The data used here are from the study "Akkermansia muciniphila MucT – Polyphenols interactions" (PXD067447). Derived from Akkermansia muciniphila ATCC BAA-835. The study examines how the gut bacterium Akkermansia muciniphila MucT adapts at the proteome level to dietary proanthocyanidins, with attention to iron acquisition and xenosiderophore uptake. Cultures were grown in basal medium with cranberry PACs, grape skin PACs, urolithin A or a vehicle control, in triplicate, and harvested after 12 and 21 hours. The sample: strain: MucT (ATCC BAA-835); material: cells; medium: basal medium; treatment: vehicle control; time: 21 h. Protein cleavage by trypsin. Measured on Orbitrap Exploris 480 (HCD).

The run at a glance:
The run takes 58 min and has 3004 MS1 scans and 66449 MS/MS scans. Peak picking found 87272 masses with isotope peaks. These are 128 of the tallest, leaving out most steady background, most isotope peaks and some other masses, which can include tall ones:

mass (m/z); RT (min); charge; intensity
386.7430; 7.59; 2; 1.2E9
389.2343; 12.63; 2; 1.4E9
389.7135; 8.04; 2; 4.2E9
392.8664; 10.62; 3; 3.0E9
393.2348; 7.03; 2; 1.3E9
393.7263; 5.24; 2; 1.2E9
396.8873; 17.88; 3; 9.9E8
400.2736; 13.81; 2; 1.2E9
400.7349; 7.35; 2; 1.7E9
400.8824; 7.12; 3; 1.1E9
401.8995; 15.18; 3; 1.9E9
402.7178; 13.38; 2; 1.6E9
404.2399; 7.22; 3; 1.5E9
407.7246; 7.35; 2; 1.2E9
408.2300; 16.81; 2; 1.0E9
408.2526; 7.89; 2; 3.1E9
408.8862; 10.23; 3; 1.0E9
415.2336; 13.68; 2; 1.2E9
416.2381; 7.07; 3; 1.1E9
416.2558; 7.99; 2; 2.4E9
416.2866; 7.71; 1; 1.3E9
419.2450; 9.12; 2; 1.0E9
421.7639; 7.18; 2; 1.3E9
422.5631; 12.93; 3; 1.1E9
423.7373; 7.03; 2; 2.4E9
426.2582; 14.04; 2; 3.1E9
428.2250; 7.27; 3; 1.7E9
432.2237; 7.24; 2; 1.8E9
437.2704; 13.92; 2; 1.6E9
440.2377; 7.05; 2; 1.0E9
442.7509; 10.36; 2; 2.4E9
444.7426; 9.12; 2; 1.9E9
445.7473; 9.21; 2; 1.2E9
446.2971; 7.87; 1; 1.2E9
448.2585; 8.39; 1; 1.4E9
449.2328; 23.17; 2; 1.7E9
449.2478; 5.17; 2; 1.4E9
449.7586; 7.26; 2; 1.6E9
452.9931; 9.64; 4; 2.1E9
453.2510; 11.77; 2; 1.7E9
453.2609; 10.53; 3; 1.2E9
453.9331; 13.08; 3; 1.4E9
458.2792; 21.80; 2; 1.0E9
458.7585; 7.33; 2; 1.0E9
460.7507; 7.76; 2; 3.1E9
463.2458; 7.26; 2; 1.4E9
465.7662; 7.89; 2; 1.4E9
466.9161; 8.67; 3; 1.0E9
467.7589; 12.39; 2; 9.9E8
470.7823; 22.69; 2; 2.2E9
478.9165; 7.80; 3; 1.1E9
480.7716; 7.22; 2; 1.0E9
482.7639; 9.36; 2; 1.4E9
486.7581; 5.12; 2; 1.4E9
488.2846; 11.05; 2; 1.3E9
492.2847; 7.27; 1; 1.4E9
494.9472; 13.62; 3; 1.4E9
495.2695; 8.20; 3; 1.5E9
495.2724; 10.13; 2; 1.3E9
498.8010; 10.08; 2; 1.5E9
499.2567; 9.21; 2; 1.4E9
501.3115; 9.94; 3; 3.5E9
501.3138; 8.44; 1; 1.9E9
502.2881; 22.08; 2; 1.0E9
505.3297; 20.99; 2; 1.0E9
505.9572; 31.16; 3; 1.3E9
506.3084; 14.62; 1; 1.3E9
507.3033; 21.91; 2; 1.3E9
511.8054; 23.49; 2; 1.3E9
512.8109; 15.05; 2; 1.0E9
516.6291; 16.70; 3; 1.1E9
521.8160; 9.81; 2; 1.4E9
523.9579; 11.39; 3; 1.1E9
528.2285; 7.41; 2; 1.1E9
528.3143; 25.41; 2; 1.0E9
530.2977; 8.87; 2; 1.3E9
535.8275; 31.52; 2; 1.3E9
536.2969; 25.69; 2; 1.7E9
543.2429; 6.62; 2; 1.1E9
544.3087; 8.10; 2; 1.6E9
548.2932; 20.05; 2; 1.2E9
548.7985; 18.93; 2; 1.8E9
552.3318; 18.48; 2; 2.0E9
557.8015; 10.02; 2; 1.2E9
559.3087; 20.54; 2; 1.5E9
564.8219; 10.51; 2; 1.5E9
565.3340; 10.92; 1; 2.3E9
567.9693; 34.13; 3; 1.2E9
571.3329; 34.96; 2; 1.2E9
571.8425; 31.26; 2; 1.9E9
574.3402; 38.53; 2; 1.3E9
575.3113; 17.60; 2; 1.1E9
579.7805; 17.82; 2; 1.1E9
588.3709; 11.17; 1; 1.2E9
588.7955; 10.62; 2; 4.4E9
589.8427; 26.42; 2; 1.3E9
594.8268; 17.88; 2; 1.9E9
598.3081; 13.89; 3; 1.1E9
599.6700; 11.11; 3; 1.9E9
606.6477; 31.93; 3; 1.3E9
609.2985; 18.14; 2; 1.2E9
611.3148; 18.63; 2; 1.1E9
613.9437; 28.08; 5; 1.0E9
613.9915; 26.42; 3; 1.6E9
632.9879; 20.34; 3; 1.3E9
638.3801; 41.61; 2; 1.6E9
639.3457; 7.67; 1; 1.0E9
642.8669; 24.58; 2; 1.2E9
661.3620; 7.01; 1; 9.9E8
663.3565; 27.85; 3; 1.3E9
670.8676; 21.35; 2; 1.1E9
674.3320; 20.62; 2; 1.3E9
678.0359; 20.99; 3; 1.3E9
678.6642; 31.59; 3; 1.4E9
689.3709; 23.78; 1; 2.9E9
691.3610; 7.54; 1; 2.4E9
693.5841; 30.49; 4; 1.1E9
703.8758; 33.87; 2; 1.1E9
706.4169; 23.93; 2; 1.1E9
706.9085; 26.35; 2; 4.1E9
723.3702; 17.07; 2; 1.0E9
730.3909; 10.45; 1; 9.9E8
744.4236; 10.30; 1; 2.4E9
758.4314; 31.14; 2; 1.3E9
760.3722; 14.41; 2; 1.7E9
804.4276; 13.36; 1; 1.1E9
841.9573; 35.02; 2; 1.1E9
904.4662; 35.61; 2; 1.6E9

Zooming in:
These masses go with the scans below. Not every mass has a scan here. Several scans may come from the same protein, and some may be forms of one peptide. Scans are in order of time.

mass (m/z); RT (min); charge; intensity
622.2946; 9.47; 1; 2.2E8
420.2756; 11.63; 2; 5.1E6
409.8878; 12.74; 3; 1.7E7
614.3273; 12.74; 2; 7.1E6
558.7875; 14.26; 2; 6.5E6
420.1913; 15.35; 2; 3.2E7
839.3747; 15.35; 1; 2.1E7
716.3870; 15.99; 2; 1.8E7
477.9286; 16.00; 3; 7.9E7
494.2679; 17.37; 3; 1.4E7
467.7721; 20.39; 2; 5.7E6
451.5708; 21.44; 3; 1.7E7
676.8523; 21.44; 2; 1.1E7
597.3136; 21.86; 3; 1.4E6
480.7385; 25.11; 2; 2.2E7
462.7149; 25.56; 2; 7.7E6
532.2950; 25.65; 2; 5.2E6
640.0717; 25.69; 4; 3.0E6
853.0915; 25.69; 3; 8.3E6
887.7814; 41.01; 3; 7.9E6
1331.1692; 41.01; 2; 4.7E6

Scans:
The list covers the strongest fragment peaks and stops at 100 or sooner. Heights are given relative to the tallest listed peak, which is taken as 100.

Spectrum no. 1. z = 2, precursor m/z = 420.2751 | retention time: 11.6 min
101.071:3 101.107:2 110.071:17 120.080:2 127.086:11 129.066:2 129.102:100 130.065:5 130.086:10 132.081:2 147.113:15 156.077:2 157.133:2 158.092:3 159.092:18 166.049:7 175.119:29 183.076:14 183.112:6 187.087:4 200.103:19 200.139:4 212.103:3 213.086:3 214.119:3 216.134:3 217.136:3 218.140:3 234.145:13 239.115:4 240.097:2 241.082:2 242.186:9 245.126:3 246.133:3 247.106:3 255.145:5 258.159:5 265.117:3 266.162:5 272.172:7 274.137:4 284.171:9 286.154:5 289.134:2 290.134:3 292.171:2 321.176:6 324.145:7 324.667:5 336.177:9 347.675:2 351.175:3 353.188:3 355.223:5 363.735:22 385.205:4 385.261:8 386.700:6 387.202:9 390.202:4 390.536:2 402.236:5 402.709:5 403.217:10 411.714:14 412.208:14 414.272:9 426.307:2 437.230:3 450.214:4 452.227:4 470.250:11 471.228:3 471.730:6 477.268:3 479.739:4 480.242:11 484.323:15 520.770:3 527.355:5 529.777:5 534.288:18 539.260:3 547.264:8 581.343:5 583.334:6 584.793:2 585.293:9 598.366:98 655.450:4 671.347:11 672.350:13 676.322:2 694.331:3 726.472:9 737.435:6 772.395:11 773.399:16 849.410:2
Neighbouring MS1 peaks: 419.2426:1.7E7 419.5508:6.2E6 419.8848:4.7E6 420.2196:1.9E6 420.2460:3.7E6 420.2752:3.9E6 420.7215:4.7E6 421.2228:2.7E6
Call: LKNVIPR (99%)
Source protein: Elongation factor 4 (lepA, B2UQX7)
Explained peaks: {"imm K": 101.11, "y(1)-NH3": 158.09, "y(1)": 175.12, "b(2)": 242.19, "y(2)-NH3": 255.15, "y(2)": 272.17, "y(6)-NH3++": 355.22, "y(6)++": 363.74, "y(4)": 484.32, "y(5)-NH3": 581.34, "y(5)": 598.37}
Likely interfering peptide: AQVWTHGGVSSK/3 at m/z 419.55, with y(1) 147.11, b(2) 200.10, y(2) 234.15, y(3) 321.18, y(5) 477.27, y(6) 534.29, y(7) 671.35, y(8) 772.40

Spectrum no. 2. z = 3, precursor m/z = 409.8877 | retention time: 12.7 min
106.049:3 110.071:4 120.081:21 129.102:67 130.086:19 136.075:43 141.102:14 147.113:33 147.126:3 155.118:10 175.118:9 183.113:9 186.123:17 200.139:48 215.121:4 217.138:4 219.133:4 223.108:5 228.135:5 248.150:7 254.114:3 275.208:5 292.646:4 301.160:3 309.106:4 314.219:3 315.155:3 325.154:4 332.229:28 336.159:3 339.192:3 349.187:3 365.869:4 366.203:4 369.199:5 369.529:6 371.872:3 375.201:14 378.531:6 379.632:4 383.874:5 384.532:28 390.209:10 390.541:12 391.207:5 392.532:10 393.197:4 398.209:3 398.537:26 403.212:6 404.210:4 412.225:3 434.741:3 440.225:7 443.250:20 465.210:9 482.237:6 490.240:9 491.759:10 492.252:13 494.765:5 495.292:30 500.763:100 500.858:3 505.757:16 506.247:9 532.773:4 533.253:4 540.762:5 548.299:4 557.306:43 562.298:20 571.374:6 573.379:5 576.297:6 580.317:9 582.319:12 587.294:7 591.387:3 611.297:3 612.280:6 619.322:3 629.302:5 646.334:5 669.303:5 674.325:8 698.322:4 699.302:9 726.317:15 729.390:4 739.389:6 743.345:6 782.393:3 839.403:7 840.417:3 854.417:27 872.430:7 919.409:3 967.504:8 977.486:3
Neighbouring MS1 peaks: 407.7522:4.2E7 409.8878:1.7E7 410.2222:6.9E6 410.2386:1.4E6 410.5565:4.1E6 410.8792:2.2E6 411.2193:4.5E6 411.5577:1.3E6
Call: NLDRFSYGKK (99%)
Source protein: Uncharacterized protein (Amuc_1149, B2UR90)
Explained peaks: {"imm F": 120.08, "y(1)-H2O": 129.10, "y(1)-NH3": 130.09, "imm Y": 136.08, "y(1)": 147.11, "GK internal": 186.12, "a(2)": 200.14, "b(2)": 228.14, "y(4)++": 248.15, "y(2)": 275.21, "y(3)-H2O": 314.22, "b(5)-NH3++": 315.16, "b(3)-H2O": 325.15, "y(3)": 332.23, "YGK internal": 349.19, "y(9)+++": 371.87, "RFS internal": 391.21, "parent-NH3+++": 404.21, "y(7)-NH3++": 434.74, "y(7)++": 443.25, "b(4)-NH3": 482.24, "y(8)-H2O++": 491.76, "y(8)-NH3++": 492.25, "y(4)": 495.29, "y(8)++": 500.76, "y(9)-H2O++": 548.30, "y(9)++": 557.31, "y(5)": 582.32, "b(5)-NH3": 629.30, "b(5)": 646.33, "y(6)": 729.39}

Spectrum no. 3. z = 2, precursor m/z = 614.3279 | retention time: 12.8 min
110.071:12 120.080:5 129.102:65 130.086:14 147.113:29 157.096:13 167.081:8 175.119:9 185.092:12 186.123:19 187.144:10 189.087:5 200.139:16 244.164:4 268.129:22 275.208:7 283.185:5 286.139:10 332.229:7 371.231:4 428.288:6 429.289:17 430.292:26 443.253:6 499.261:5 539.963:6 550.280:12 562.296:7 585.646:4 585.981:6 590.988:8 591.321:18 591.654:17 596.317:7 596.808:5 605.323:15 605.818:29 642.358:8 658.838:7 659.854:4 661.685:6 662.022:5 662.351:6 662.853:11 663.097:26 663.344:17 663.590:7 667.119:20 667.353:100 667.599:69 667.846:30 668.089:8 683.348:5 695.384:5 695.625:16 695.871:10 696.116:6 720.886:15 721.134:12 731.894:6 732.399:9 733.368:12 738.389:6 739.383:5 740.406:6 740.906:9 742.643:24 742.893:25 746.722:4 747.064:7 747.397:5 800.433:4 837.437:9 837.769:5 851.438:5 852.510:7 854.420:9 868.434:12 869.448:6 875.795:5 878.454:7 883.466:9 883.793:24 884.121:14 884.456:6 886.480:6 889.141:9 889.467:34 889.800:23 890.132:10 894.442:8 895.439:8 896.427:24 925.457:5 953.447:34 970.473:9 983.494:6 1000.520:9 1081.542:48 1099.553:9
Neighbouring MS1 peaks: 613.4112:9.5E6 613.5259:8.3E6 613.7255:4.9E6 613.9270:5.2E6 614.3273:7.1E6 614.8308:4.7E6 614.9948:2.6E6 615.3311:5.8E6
The same neutral mass as scan 2, in a different charge state and at about the same time. Recurring here: scan 2's y(1), y(2), y(3) and y(7)++.
Call: NLDRFSYGKK (99%)
Source protein: Uncharacterized protein (Amuc_1149, B2UR90)
Explained peaks: {"imm F": 120.08, "y(1)-H2O": 129.10, "y(1)-NH3": 130.09, "y(1)": 147.11, "a(2)": 200.14, "y(2)": 275.21, "y(3)": 332.23, "y(7)++": 443.25, "b(4)": 499.26, "parent-H2O++": 605.32, "parent-NH3++": 605.82, "b(6)": 733.37, "a(7)": 868.43, "b(7)": 896.43, "a(8)": 925.46, "b(8)": 953.45, "y(8)-NH3": 983.49, "y(8)": 1000.52, "b(9)": 1081.54}

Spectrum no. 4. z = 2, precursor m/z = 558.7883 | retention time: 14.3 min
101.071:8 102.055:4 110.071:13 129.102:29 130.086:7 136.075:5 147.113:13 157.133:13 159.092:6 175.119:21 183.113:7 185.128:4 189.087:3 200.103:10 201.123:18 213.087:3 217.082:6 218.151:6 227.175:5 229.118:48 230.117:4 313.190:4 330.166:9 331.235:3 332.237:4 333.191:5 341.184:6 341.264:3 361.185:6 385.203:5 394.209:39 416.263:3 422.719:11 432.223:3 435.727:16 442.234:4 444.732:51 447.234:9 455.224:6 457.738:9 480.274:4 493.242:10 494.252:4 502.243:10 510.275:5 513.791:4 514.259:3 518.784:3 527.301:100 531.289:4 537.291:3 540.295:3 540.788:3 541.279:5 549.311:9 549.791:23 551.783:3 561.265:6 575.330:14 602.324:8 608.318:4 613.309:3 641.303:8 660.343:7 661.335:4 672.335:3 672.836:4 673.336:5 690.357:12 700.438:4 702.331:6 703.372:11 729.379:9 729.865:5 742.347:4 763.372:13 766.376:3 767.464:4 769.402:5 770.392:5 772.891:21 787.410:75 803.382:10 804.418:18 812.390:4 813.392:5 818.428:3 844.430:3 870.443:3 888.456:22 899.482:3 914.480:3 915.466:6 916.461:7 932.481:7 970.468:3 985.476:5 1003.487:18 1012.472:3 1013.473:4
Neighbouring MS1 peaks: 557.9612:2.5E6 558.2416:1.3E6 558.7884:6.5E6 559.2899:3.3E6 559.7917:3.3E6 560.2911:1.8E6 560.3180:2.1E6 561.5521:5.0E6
Call: LDTPDKNWK (99%)
Source protein: Polyphosphate kinase-2-related domain-containing protein (Amuc_0478, B2UNU6)
Explained peaks: {"y(1)-H2O": 129.10, "y(1)-NH3": 130.09, "y(1)": 147.11, "imm W": 159.09, "DT-CO internal": 189.09, "a(2)": 201.12, "PD internal": 213.09, "DT internal": 217.08, "b(2)": 229.12, "b(3)": 330.17, "y(2)": 333.19, "PDK internal": 341.18, "y(6)-H2O++": 385.20, "y(6)++": 394.21, "y(7)-H2O++": 435.73, "y(7)++": 444.73, "y(3)": 447.23, "PDKN internal": 455.22, "y(8)-H2O++": 493.24, "y(8)++": 502.24, "y(4)": 575.33, "PDKNW internal": 641.30, "y(5)-NH3": 673.34, "y(5)": 690.36, "b(7)-H2O": 766.38, "y(6)-H2O": 769.40, "y(6)": 787.41, "y(7)-H2O": 870.44, "y(7)": 888.46, "b(8)": 970.47, "y(8)-H2O": 985.48, "y(8)": 1003.49}
Likely interfering peptide: ALQTTADQIR/2 at m/z 558.81, with y(1) 175.12, b(2) 185.13, b(3) 313.19, y(3) 416.26, y(4) 531.29, y(5) 602.32, y(6) 703.37, y(7) 804.42, y(8) 932.48

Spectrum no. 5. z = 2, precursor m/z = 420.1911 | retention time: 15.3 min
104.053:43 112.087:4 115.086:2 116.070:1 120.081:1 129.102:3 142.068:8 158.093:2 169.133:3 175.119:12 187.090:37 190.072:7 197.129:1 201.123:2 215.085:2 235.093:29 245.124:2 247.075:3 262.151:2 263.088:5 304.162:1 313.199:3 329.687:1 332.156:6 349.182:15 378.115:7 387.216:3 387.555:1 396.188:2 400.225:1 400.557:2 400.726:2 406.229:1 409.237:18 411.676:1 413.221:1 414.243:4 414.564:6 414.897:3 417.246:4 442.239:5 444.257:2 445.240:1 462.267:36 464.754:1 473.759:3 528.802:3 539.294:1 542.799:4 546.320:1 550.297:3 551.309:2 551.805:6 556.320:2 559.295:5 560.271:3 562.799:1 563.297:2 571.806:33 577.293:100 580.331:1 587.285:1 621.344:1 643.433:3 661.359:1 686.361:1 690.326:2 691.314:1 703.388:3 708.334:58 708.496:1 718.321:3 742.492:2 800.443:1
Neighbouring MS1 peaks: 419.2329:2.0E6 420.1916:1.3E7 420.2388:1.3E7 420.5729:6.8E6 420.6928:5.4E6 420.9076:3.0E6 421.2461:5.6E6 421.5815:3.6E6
Call: MMDISSR (99%)
Source protein: Polyphosphate kinase-2-related domain-containing protein (Amuc_0478, B2UNU6)
Explained peaks: {"imm M": 104.05, "imm R-NH3": 112.09, "y(1)-NH3": 158.09, "y(1)": 175.12, "IS internal": 201.12, "a(2)": 235.09, "y(2)-NH3": 245.12, "MD internal": 247.08, "y(2)": 262.15, "b(2)": 263.09, "y(3)-NH3": 332.16, "y(3)": 349.18, "b(3)": 378.12, "parent-NH3++": 411.68, "y(4)-H2O": 444.26, "y(4)-NH3": 445.24, "y(4)": 462.27, "y(5)-NH3": 560.27, "y(5)": 577.29, "y(6)-H2O": 690.33, "y(6)-NH3": 691.31, "y(6)": 708.33}
Likely interfering peptide: VGREPFRLER/3 at m/z 420.24, with y(2) 304.16, b(3) 313.20, y(3) 417.25, b(4) 442.24, b(5) 539.29, b(6) 686.36

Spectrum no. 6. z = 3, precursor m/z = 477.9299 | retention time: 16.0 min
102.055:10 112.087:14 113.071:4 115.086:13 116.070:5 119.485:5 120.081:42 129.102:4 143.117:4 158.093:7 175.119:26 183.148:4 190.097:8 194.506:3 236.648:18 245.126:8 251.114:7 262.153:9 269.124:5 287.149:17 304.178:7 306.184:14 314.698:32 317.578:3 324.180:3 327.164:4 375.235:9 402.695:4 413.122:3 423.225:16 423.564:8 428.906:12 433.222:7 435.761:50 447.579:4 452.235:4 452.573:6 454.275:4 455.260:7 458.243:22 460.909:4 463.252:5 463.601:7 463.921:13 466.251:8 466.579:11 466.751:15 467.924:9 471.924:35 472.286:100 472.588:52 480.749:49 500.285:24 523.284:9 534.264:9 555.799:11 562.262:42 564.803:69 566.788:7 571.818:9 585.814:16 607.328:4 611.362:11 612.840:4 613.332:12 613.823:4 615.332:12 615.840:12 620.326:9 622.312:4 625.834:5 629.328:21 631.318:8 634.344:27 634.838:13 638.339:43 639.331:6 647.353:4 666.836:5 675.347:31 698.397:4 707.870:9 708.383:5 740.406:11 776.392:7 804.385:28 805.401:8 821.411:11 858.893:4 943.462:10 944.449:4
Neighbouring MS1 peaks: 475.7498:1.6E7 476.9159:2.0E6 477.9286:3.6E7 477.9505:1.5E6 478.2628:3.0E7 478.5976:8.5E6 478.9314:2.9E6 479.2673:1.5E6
Call: FREELERPLSR (99%)
Source protein: Polyphosphate kinase-2-related domain-containing protein (Amuc_0478, B2UNU6)
Explained peaks: {"imm E": 102.06, "imm R-NH3": 112.09, "imm F": 120.08, "y(1)-NH3": 158.09, "y(1)": 175.12, "y(4)++": 236.65, "y(2)-NH3": 245.13, "y(2)": 262.15, "b(2)-NH3": 287.15, "b(2)": 304.18, "y(5)-NH3++": 306.18, "y(5)++": 314.70, "y(3)": 375.24, "b(6)++": 402.70, "y(10)+++": 428.91, "b(3)": 433.22, "y(7)++": 435.76, "y(4)-H2O": 454.28, "y(4)-NH3": 455.26, "parent-H2O+++": 471.92, "y(4)": 472.29, "b(7)++": 480.75, "y(8)++": 500.29, "a(4)": 534.26, "y(9)-H2O++": 555.80, "b(4)": 562.26, "y(9)++": 564.80, "b(9)++": 585.81, "y(5)-NH3": 611.36, "b(10)-H2O++": 620.33, "b(10)++": 629.33, "y(10)-NH3++": 634.34, "a(5)": 647.35, "b(5)": 675.35, "y(6)-NH3": 740.41, "a(6)": 776.39, "b(6)": 804.39, "b(7)-NH3": 943.46}

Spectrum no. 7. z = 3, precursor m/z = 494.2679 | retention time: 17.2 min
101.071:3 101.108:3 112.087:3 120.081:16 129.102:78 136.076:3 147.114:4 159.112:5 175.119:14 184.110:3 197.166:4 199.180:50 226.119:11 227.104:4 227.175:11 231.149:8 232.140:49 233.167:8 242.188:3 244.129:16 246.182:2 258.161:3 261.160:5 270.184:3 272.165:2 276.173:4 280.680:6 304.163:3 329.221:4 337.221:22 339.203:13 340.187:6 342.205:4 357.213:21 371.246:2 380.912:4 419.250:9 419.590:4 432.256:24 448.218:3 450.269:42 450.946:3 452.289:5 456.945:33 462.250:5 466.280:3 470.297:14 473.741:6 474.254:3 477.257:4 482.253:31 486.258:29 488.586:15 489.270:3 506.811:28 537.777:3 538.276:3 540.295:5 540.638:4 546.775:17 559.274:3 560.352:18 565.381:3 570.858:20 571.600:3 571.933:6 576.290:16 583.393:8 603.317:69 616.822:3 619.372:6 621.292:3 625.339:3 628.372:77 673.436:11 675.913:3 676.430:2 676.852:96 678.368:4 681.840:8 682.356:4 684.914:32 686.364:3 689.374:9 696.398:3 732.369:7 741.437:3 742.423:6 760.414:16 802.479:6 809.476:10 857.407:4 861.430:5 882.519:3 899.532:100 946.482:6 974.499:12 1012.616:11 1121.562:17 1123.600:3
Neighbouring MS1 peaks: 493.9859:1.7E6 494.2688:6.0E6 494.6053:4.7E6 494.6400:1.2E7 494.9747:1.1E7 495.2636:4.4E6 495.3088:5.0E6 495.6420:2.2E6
Call: KFIEPYRVTDGR (99%)
Source protein: Polyphosphate kinase-2-related domain-containing protein (Amuc_0478, B2UNU6)
Explained peaks: {"a(1)": 101.11, "imm R-NH3": 112.09, "imm F": 120.08, "imm Y": 136.08, "y(1)": 175.12, "y(2)": 232.14, "b(2)-H2O": 258.16, "b(2)": 276.17, "IEP internal": 340.19, "b(3)-H2O": 371.25, "y(4)": 448.22, "y(8)-NH3++": 473.74, "y(8)++": 482.25, "y(9)++": 546.78, "y(10)++": 603.32, "b(10)-NH3++": 616.82, "b(10)++": 625.34, "y(11)++": 676.85, "y(6)-NH3": 686.36, "PYRVTD internal": 732.37, "y(8)-NH3": 946.48}
Likely interfering peptide: LLDKLPEIKKER/3 at m/z 494.64, with b(2) 227.18, y(2) 304.16, b(3) 342.21, y(3) 432.26, b(4) 470.30, y(4) 560.35, y(5) 673.44, y(6) 802.48, b(7) 809.48, y(7) 899.53, y(8) 1012.62

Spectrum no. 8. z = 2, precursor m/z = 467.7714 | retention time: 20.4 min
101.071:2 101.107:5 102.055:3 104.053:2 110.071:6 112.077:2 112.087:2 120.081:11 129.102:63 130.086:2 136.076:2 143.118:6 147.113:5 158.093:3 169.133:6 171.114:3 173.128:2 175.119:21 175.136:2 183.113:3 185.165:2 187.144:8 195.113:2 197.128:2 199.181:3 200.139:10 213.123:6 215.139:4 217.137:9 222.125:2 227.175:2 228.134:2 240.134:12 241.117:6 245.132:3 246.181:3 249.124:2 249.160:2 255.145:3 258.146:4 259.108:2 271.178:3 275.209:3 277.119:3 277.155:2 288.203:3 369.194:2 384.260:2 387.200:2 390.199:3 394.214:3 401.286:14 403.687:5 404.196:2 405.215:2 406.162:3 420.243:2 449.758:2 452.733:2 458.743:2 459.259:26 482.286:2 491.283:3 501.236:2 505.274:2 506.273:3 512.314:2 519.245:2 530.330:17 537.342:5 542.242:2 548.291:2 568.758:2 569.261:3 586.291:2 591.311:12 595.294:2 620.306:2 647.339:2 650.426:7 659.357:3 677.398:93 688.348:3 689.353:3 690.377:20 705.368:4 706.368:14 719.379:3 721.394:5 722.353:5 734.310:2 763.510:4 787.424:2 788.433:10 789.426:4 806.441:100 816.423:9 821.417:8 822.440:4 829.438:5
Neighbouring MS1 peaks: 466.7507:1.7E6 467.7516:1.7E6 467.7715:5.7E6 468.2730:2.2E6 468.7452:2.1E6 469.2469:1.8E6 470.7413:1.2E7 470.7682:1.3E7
Call: KEFELIR (99%)
Source protein: Uncharacterized protein (Amuc_1149, B2UR90)
Explained peaks: {"a(1)": 101.11, "imm E": 102.06, "imm R-NH3": 112.09, "imm F": 120.08, "y(1)-NH3": 158.09, "y(1)": 175.12, "LI-CO internal": 199.18, "LI internal": 227.18, "b(2)-H2O": 240.13, "b(2)-NH3": 241.12, "EF-CO internal": 249.12, "b(2)": 258.15, "EF-H2O internal": 259.11, "y(2)-NH3": 271.18, "EF internal": 277.12, "y(2)": 288.20, "y(3)-NH3": 384.26, "b(3)-H2O": 387.20, "y(3)": 401.29, "b(3)": 405.22, "EFE internal": 406.16, "parent-NH3++": 459.26, "y(4)-H2O": 512.31, "EFEL internal": 519.25, "y(4)": 530.33, "b(5)": 647.34, "y(5)": 677.40, "y(6)-H2O": 788.43, "y(6)": 806.44}

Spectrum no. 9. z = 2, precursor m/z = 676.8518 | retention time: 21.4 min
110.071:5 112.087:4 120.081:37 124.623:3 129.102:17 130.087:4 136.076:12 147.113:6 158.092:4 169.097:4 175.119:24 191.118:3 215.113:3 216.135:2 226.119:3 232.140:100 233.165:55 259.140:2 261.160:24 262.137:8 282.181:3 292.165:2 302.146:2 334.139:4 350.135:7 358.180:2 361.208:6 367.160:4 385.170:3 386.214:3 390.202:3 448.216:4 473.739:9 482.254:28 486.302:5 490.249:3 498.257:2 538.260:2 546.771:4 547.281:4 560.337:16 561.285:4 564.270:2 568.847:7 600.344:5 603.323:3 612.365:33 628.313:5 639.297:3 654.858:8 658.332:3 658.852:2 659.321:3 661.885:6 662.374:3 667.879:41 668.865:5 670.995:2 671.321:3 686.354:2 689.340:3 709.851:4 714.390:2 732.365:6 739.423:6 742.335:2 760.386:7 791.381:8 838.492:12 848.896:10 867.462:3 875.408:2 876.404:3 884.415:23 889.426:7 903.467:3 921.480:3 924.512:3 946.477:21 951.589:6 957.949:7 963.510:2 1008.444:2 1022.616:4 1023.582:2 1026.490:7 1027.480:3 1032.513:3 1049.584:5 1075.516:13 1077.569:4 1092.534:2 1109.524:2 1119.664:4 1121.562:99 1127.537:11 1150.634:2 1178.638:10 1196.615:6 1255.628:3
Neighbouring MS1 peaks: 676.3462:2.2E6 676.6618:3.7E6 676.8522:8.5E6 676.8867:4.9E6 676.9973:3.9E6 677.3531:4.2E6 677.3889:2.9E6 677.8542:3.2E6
Against scan 7, the neutral mass is about 128.09 Da lighter. Shared peaks include that scan's y(1), y(2), y(4), y(8)++, y(9)++ and y(10)++. Moved by the same mass, divided by the ion's charge: scan 7's b(10)++ to 561.29 (b(9)++ here).
Call: FIEPYRVTDGR (99%)
Source protein: Polyphosphate kinase-2-related domain-containing protein (Amuc_0478, B2UNU6)
Explained peaks: {"imm R-NH3": 112.09, "imm F": 120.08, "imm Y": 136.08, "y(1)-NH3": 158.09, "y(1)": 175.12, "y(2)-NH3": 215.11, "y(2)": 232.14, "a(2)": 233.17, "b(2)": 261.16, "b(3)": 390.20, "y(4)": 448.22, "y(8)-NH3++": 473.74, "y(8)++": 482.25, "y(9)-NH3++": 538.26, "y(9)++": 546.77, "y(5)": 547.28, "b(9)++": 561.29, "y(10)++": 603.32, "y(6)-NH3": 686.35, "PYRVTD internal": 732.37, "y(8)-NH3": 946.48, "y(9)-NH3": 1075.52, "y(9)": 1092.53, "b(9)": 1121.56}
Likely interfering peptide: ESPAIVRNPLTR/2 at m/z 676.89, with b(4) 385.17, y(4) 486.30, b(5) 498.26, y(5) 600.34, b(8) 867.46

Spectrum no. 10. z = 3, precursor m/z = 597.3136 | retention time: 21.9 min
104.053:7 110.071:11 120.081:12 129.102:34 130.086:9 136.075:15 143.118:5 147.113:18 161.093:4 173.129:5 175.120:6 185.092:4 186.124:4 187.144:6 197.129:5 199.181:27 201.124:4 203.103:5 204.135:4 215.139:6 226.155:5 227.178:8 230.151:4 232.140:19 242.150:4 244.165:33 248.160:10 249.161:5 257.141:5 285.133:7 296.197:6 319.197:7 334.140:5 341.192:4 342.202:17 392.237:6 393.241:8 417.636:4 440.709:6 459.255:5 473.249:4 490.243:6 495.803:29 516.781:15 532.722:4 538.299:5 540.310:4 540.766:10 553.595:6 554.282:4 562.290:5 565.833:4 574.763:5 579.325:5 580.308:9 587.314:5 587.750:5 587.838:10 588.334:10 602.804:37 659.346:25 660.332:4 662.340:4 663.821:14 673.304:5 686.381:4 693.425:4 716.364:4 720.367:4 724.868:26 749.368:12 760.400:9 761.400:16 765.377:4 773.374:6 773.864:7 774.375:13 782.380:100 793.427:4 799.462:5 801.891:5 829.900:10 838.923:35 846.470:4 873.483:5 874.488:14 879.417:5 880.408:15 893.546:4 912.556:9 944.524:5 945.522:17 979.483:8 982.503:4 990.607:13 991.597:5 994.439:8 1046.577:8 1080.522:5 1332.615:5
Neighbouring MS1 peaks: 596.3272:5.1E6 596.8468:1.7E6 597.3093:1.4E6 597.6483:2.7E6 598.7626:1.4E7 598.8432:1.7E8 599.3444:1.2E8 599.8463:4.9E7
Call: ILDMIGDSSIRKNDGR (99%)
Source protein: Uncharacterized protein (Amuc_1149, B2UR90)
Explained peaks: {"imm M": 104.05, "y(1)": 175.12, "a(2)": 199.18, "b(2)": 227.18, "y(2)": 232.14, "b(3)": 342.20, "y(9)++": 516.78, "y(11)++": 602.80, "y(12)++": 659.35, "y(13)++": 724.87, "y(14)-H2O++": 773.37, "y(14)-NH3++": 773.86, "y(14)++": 782.38, "y(15)++": 838.92, "y(8)": 945.52}

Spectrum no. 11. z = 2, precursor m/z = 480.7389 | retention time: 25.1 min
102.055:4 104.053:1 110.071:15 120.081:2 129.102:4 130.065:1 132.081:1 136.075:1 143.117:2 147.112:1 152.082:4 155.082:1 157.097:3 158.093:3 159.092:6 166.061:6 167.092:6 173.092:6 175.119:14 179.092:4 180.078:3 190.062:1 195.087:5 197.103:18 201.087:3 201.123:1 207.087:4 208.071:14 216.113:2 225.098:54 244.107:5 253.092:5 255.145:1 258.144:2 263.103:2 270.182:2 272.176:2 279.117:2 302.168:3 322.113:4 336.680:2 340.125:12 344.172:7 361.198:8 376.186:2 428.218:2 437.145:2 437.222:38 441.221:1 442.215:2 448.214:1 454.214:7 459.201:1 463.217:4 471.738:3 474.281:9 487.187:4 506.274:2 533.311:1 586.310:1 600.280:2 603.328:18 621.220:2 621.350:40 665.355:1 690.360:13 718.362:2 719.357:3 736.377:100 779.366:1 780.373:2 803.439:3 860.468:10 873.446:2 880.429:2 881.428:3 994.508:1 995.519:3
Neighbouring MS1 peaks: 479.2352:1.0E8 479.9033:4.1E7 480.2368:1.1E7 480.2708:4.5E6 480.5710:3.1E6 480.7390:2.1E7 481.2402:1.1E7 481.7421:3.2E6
Call: SHDFLWR (99%)
Source protein: Polyphosphate kinase-2-related domain-containing protein (Amuc_0478, B2UNU6)
Explained peaks: {"imm H": 110.07, "imm F": 120.08, "y(1)-NH3": 158.09, "imm W": 159.09, "y(1)": 175.12, "a(2)": 197.10, "b(2)-H2O": 207.09, "b(2)": 225.10, "HD internal": 253.09, "DF internal": 263.10, "b(3)-H2O": 322.11, "b(3)": 340.13, "y(2)-NH3": 344.17, "y(2)": 361.20, "DFL internal": 376.19, "y(6)-H2O++": 428.22, "y(6)++": 437.22, "y(3)": 474.28, "b(5)": 600.28, "y(4)": 621.35, "y(5)-H2O": 718.36, "y(5)-NH3": 719.36, "y(5)": 736.38}

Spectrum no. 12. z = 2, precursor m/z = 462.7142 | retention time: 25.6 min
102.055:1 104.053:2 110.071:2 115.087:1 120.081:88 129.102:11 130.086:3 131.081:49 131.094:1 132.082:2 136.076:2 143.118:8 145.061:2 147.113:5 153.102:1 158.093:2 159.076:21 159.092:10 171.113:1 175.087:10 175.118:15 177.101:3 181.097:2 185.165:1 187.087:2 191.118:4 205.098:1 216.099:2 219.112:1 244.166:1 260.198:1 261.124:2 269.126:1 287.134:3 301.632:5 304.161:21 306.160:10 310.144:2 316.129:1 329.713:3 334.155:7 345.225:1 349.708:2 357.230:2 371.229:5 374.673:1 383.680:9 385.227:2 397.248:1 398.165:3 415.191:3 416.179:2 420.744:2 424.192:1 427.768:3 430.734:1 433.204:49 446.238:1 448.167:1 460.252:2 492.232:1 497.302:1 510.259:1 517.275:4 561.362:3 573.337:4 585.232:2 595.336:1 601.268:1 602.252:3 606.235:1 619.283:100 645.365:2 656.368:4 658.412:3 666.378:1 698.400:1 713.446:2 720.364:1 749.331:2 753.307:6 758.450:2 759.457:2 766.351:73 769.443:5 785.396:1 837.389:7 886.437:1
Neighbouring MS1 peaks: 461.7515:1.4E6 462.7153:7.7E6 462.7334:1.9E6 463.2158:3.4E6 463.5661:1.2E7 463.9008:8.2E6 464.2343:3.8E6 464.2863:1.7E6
Call: SAFWEER (99%)
Source protein: Polyphosphate kinase-2-related domain-containing protein (Amuc_0478, B2UNU6)
Explained peaks: {"imm E": 102.06, "imm F": 120.08, "a(2)": 131.08, "y(1)-NH3": 158.09, "b(2)": 159.08, "imm W": 159.09, "y(1)": 175.12, "AF-CO internal": 191.12, "AF internal": 219.11, "y(2)-NH3": 287.13, "y(4)-NH3++": 301.63, "y(2)": 304.16, "FW-CO internal": 306.16, "y(4)++": 310.14, "WE internal": 316.13, "FW internal": 334.16, "y(5)-H2O++": 374.67, "y(5)++": 383.68, "y(3)-H2O": 415.19, "y(3)-NH3": 416.18, "y(3)": 433.20, "y(4)-H2O": 601.27, "y(4)-NH3": 602.25, "y(4)": 619.28, "y(5)-NH3": 749.33, "y(5)": 766.35, "y(6)": 837.39}

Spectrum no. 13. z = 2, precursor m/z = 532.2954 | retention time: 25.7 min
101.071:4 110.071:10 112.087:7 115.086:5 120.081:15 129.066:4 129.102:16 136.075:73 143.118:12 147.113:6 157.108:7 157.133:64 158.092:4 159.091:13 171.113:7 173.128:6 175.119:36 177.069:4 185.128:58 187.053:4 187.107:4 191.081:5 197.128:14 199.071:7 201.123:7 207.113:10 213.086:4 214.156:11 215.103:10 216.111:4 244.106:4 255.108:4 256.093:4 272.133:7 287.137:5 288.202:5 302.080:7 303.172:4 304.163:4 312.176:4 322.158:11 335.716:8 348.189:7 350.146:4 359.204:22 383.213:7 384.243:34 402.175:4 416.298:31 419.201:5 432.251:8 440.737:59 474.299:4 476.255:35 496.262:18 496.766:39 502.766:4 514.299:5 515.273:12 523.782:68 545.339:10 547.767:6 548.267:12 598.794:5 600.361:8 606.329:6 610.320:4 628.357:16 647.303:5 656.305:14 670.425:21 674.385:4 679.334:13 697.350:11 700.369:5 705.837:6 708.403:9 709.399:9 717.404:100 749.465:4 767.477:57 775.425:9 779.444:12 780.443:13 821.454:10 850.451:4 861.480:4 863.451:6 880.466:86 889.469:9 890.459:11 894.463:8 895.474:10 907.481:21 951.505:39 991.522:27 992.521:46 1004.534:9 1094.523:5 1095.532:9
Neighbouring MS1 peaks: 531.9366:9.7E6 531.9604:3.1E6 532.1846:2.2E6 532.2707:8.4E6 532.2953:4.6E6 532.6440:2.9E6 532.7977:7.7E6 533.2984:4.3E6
Call: RGMIGIFNR (90%)
Source protein: Polyphosphate kinase-2-related domain-containing protein (Amuc_0478, B2UNU6)
Explained peaks: {"imm R-NH3": 112.09, "imm F": 120.08, "y(1)-H2O": 157.11, "y(1)-NH3": 158.09, "y(1)": 175.12, "y(2)-NH3": 272.13, "y(3)-NH3": 419.20, "b(5)": 515.27, "parent-NH3++": 523.78, "a(6)": 600.36, "y(5)": 606.33, "b(6)": 628.36, "b(7)": 775.43, "y(7)": 850.45, "b(8)": 889.47, "y(8)-NH3": 890.46, "y(8)": 907.48}
Likely interfering peptide: IAVDTCPDAYLKER/3 at m/z 531.94, with b(2) 185.13, y(2) 304.16, y(3) 432.25, y(4) 545.34, y(5) 708.40, y(7) 894.46, y(8) 991.52, y(9) 1094.52

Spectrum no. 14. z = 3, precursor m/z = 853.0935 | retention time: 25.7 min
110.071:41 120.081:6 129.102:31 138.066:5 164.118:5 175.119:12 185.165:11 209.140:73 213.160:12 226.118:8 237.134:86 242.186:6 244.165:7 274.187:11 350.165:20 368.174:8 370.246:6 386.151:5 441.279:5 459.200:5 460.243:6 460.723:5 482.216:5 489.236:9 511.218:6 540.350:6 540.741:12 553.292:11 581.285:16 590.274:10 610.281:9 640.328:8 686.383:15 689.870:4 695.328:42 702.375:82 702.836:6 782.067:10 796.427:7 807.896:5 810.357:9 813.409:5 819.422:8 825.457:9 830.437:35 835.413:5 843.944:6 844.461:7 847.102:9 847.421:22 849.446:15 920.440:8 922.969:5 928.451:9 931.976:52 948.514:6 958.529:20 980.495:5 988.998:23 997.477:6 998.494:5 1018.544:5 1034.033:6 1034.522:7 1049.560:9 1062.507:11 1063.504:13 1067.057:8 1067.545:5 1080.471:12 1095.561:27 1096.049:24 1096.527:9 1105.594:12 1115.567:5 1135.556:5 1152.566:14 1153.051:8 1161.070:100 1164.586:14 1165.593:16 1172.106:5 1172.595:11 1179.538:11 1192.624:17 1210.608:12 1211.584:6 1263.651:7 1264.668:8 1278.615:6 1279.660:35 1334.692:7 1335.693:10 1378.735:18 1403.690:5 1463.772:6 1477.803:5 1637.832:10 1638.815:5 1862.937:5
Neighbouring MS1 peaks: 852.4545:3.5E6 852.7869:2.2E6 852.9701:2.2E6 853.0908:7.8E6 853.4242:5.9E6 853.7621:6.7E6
Call: HVMGGVNPQGCVVSSFKQPSTLER (99%)
Source protein: Polyphosphate kinase-2-related domain-containing protein (Amuc_0478, B2UNU6)
Explained peaks: {"imm H": 110.07, "imm F": 120.08, "y(1)": 175.12, "a(2)": 209.14, "PQ internal": 226.12, "b(2)": 237.13, "b(3)-H2O": 350.17, "b(3)": 368.17, "PQGC internal": 386.15, "b(9)++": 460.72, "b(5)": 482.22, "b(10)++": 489.24, "b(11)++": 540.74, "a(6)": 553.29, "b(6)": 581.29, "b(12)++": 590.27, "y(11)++": 640.33, "y(12)++": 689.87, "b(7)": 695.33, "y(6)": 702.38, "y(7)-NH3": 813.41, "y(15)++": 819.42, "y(7)": 830.44, "parent-NH3+++": 847.42, "b(9)": 920.44, "y(17)-H2O++": 922.97, "b(18)++": 928.45, "y(17)++": 931.98, "y(8)": 958.53, "y(18)-NH3++": 980.50, "y(18)++": 989.00, "b(21)-NH3++": 1062.51, "b(11)": 1080.47, "y(21)++": 1095.56, "y(9)": 1105.59, "y(22)-NH3++": 1152.57, "y(22)++": 1161.07, "b(12)": 1179.54, "y(10)": 1192.62, "y(23)++": 1210.61, "b(13)": 1278.62, "y(11)": 1279.66, "y(12)": 1378.74, "y(13)": 1477.80, "y(15)": 1637.83, "y(17)": 1862.94}

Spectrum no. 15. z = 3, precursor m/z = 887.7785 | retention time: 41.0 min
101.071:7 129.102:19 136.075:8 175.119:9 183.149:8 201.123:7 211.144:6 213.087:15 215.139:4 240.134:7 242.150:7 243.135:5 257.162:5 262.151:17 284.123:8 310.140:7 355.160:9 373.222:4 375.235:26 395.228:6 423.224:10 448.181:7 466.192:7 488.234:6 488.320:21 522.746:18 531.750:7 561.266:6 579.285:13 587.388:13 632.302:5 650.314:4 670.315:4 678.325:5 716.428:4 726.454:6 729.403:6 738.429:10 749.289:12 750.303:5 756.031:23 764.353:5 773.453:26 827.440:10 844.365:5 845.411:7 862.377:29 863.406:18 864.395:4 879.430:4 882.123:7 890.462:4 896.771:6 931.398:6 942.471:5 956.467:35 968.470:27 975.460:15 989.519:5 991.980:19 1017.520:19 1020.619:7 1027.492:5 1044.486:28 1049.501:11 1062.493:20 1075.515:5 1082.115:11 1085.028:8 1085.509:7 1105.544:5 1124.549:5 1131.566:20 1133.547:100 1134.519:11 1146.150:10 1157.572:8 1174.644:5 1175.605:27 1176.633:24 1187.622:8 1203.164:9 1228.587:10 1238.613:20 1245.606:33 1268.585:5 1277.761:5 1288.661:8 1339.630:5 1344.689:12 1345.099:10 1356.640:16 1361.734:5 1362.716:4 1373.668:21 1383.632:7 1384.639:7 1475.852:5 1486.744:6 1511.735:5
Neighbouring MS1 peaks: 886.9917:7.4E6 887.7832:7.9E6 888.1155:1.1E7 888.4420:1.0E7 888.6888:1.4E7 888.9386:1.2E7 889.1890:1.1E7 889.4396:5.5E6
Call: SSSKDEDILSLLQNNEDGEVILSR (99%)
Source protein: Uncharacterized protein (Amuc_1149, B2UR90)
Explained peaks: {"imm Q": 101.07, "y(1)": 175.12, "y(2)": 262.15, "y(3)": 375.24, "b(9)++": 488.23, "y(4)": 488.32, "b(10)-H2O++": 522.75, "b(10)++": 531.75, "b(11)-H2O++": 579.29, "y(5)": 587.39, "y(12)-H2O++": 678.33, "y(6)": 716.43, "b(7)": 749.29, "y(7)": 773.45, "b(8)-H2O": 844.37, "b(8)": 862.38, "b(9)": 975.46, "y(9)": 1017.52, "b(10)-H2O": 1044.49, "b(10)": 1062.49, "y(10)": 1131.57, "b(11)-H2O": 1157.57, "y(11)-NH3": 1228.59, "y(11)": 1245.61, "b(12)": 1288.66, "y(12)-NH3": 1356.64, "y(12)": 1373.67, "y(13)": 1486.74}
Likely interfering peptide: SGSYALAGGVPDPLPADAPGFVKDYYDYYKTPR/4 at m/z 888.44, with y(3) 373.22, b(5) 466.19, b(7) 650.31, b(9) 764.35, y(6) 827.44, y(7) 942.47, y(9) 1268.59

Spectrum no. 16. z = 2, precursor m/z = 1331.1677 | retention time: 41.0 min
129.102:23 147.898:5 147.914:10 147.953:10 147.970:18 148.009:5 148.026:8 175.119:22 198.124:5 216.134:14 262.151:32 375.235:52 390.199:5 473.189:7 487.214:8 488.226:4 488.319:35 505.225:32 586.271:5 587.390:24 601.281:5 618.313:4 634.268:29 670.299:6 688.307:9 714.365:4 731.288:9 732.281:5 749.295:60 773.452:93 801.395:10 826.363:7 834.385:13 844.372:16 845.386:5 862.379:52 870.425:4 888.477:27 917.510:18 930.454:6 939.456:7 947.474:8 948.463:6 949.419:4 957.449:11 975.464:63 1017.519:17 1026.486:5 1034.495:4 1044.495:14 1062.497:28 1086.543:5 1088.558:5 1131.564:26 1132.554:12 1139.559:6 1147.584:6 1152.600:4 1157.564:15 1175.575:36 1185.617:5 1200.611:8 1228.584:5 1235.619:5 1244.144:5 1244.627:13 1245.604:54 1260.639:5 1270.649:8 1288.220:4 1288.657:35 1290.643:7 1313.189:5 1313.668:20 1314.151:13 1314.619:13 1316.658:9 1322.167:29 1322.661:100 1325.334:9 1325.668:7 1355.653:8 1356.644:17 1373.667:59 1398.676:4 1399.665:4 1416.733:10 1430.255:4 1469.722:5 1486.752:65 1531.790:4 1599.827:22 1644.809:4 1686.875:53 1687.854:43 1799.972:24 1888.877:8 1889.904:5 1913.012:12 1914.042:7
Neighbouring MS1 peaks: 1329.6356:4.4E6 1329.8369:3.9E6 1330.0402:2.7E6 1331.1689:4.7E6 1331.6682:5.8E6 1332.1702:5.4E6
The same neutral mass as scan 15, at another charge and at about the same time. Shared peaks include scan 15's y(4), y(5), y(7), y(9), y(10), y(11), y(12) and y(13).
Call: SSSKDEDILSLLQNNEDGEVILSR (99%)
Source protein: Uncharacterized protein (Amuc_1149, B2UR90)
Explained peaks: {"y(1)": 175.12, "SK-H2O internal": 198.12, "SK internal": 216.13, "y(2)": 262.15, "y(3)": 375.24, "b(4)": 390.20, "DEDI internal": 473.19, "b(5)-H2O": 487.21, "y(4)": 488.32, "b(5)": 505.23, "y(5)": 587.39, "b(6)": 634.27, "b(7)-H2O": 731.29, "b(7)": 749.30, "y(7)": 773.45, "a(8)": 834.39, "b(8)-H2O": 844.37, "b(8)": 862.38, "y(8)": 888.48, "a(9)": 947.47, "b(9)-H2O": 957.45, "b(9)": 975.46, "y(9)": 1017.52, "a(10)": 1034.50, "b(10)-H2O": 1044.50, "b(10)": 1062.50, "y(10)": 1131.56, "a(11)": 1147.58, "b(11)-H2O": 1157.56, "b(11)": 1175.58, "y(11)-NH3": 1228.58, "y(22)++": 1244.14, "y(11)": 1245.60, "b(12)-H2O": 1270.65, "b(12)": 1288.66, "parent-H2O++": 1322.17, "parent-NH3++": 1322.66, "y(12)-H2O": 1355.65, "y(12)-NH3": 1356.64, "y(12)": 1373.67, "b(13)": 1416.73, "y(13)-NH3": 1469.72, "y(13)": 1486.75, "y(14)": 1599.83, "b(15)": 1644.81, "y(15)": 1686.88, "b(17)": 1888.88}

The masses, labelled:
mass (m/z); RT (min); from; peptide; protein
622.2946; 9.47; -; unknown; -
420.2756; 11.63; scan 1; LKNVIPR; lepA
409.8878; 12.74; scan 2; NLDRFSYGKK; Uncharacterized protein (B2UR90)
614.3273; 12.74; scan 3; NLDRFSYGKK; Uncharacterized protein (B2UR90)
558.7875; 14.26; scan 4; LDTPDKNWK; Polyphosphate kinase-2-related domain-containing protein (B2UNU6)
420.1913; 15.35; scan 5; MMDISSR; Polyphosphate kinase-2-related domain-containing protein (B2UNU6)
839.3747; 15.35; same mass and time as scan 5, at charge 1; MMDISSR; Polyphosphate kinase-2-related domain-containing protein (B2UNU6)
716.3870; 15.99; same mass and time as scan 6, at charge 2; FREELERPLSR; Polyphosphate kinase-2-related domain-containing protein (B2UNU6)
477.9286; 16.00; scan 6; FREELERPLSR; Polyphosphate kinase-2-related domain-containing protein (B2UNU6)
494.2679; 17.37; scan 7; KFIEPYRVTDGR; Polyphosphate kinase-2-related domain-containing protein (B2UNU6)
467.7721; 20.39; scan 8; KEFELIR; Uncharacterized protein (B2UR90)
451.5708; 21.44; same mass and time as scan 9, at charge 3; FIEPYRVTDGR; Polyphosphate kinase-2-related domain-containing protein (B2UNU6)
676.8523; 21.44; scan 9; FIEPYRVTDGR; Polyphosphate kinase-2-related domain-containing protein (B2UNU6)
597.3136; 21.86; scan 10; ILDMIGDSSIRKNDGR; Uncharacterized protein (B2UR90)
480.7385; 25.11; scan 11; SHDFLWR; Polyphosphate kinase-2-related domain-containing protein (B2UNU6)
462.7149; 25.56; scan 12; SAFWEER; Polyphosphate kinase-2-related domain-containing protein (B2UNU6)
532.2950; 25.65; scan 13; RGMIGIFNR; Polyphosphate kinase-2-related domain-containing protein (B2UNU6)
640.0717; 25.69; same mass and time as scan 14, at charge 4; HVMGGVNPQGCVVSSFKQPSTLER; Polyphosphate kinase-2-related domain-containing protein (B2UNU6)
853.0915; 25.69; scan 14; HVMGGVNPQGCVVSSFKQPSTLER; Polyphosphate kinase-2-related domain-containing protein (B2UNU6)
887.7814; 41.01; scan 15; SSSKDEDILSLLQNNEDGEVILSR; Uncharacterized protein (B2UR90)
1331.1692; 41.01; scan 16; SSSKDEDILSLLQNNEDGEVILSR; Uncharacterized protein (B2UR90)

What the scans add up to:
- Scans 2, 3, 8, 10, 15 and 16: 4 peptides of Uncharacterized protein (Amuc_1149, B2UR90). These scans cover residues 57-63, 92-115 and 165-190 of its 192 residues.
- Scans 4, 5, 6, 7, 9, 11, 12, 13 and 14: 9 peptides of Polyphosphate kinase-2-related domain-containing protein (Amuc_0478, B2UNU6). These scans cover residues 1-7, 14-25, 92-122, 130-138, 166-172, 210-218 and 295-305 of its 308 residues.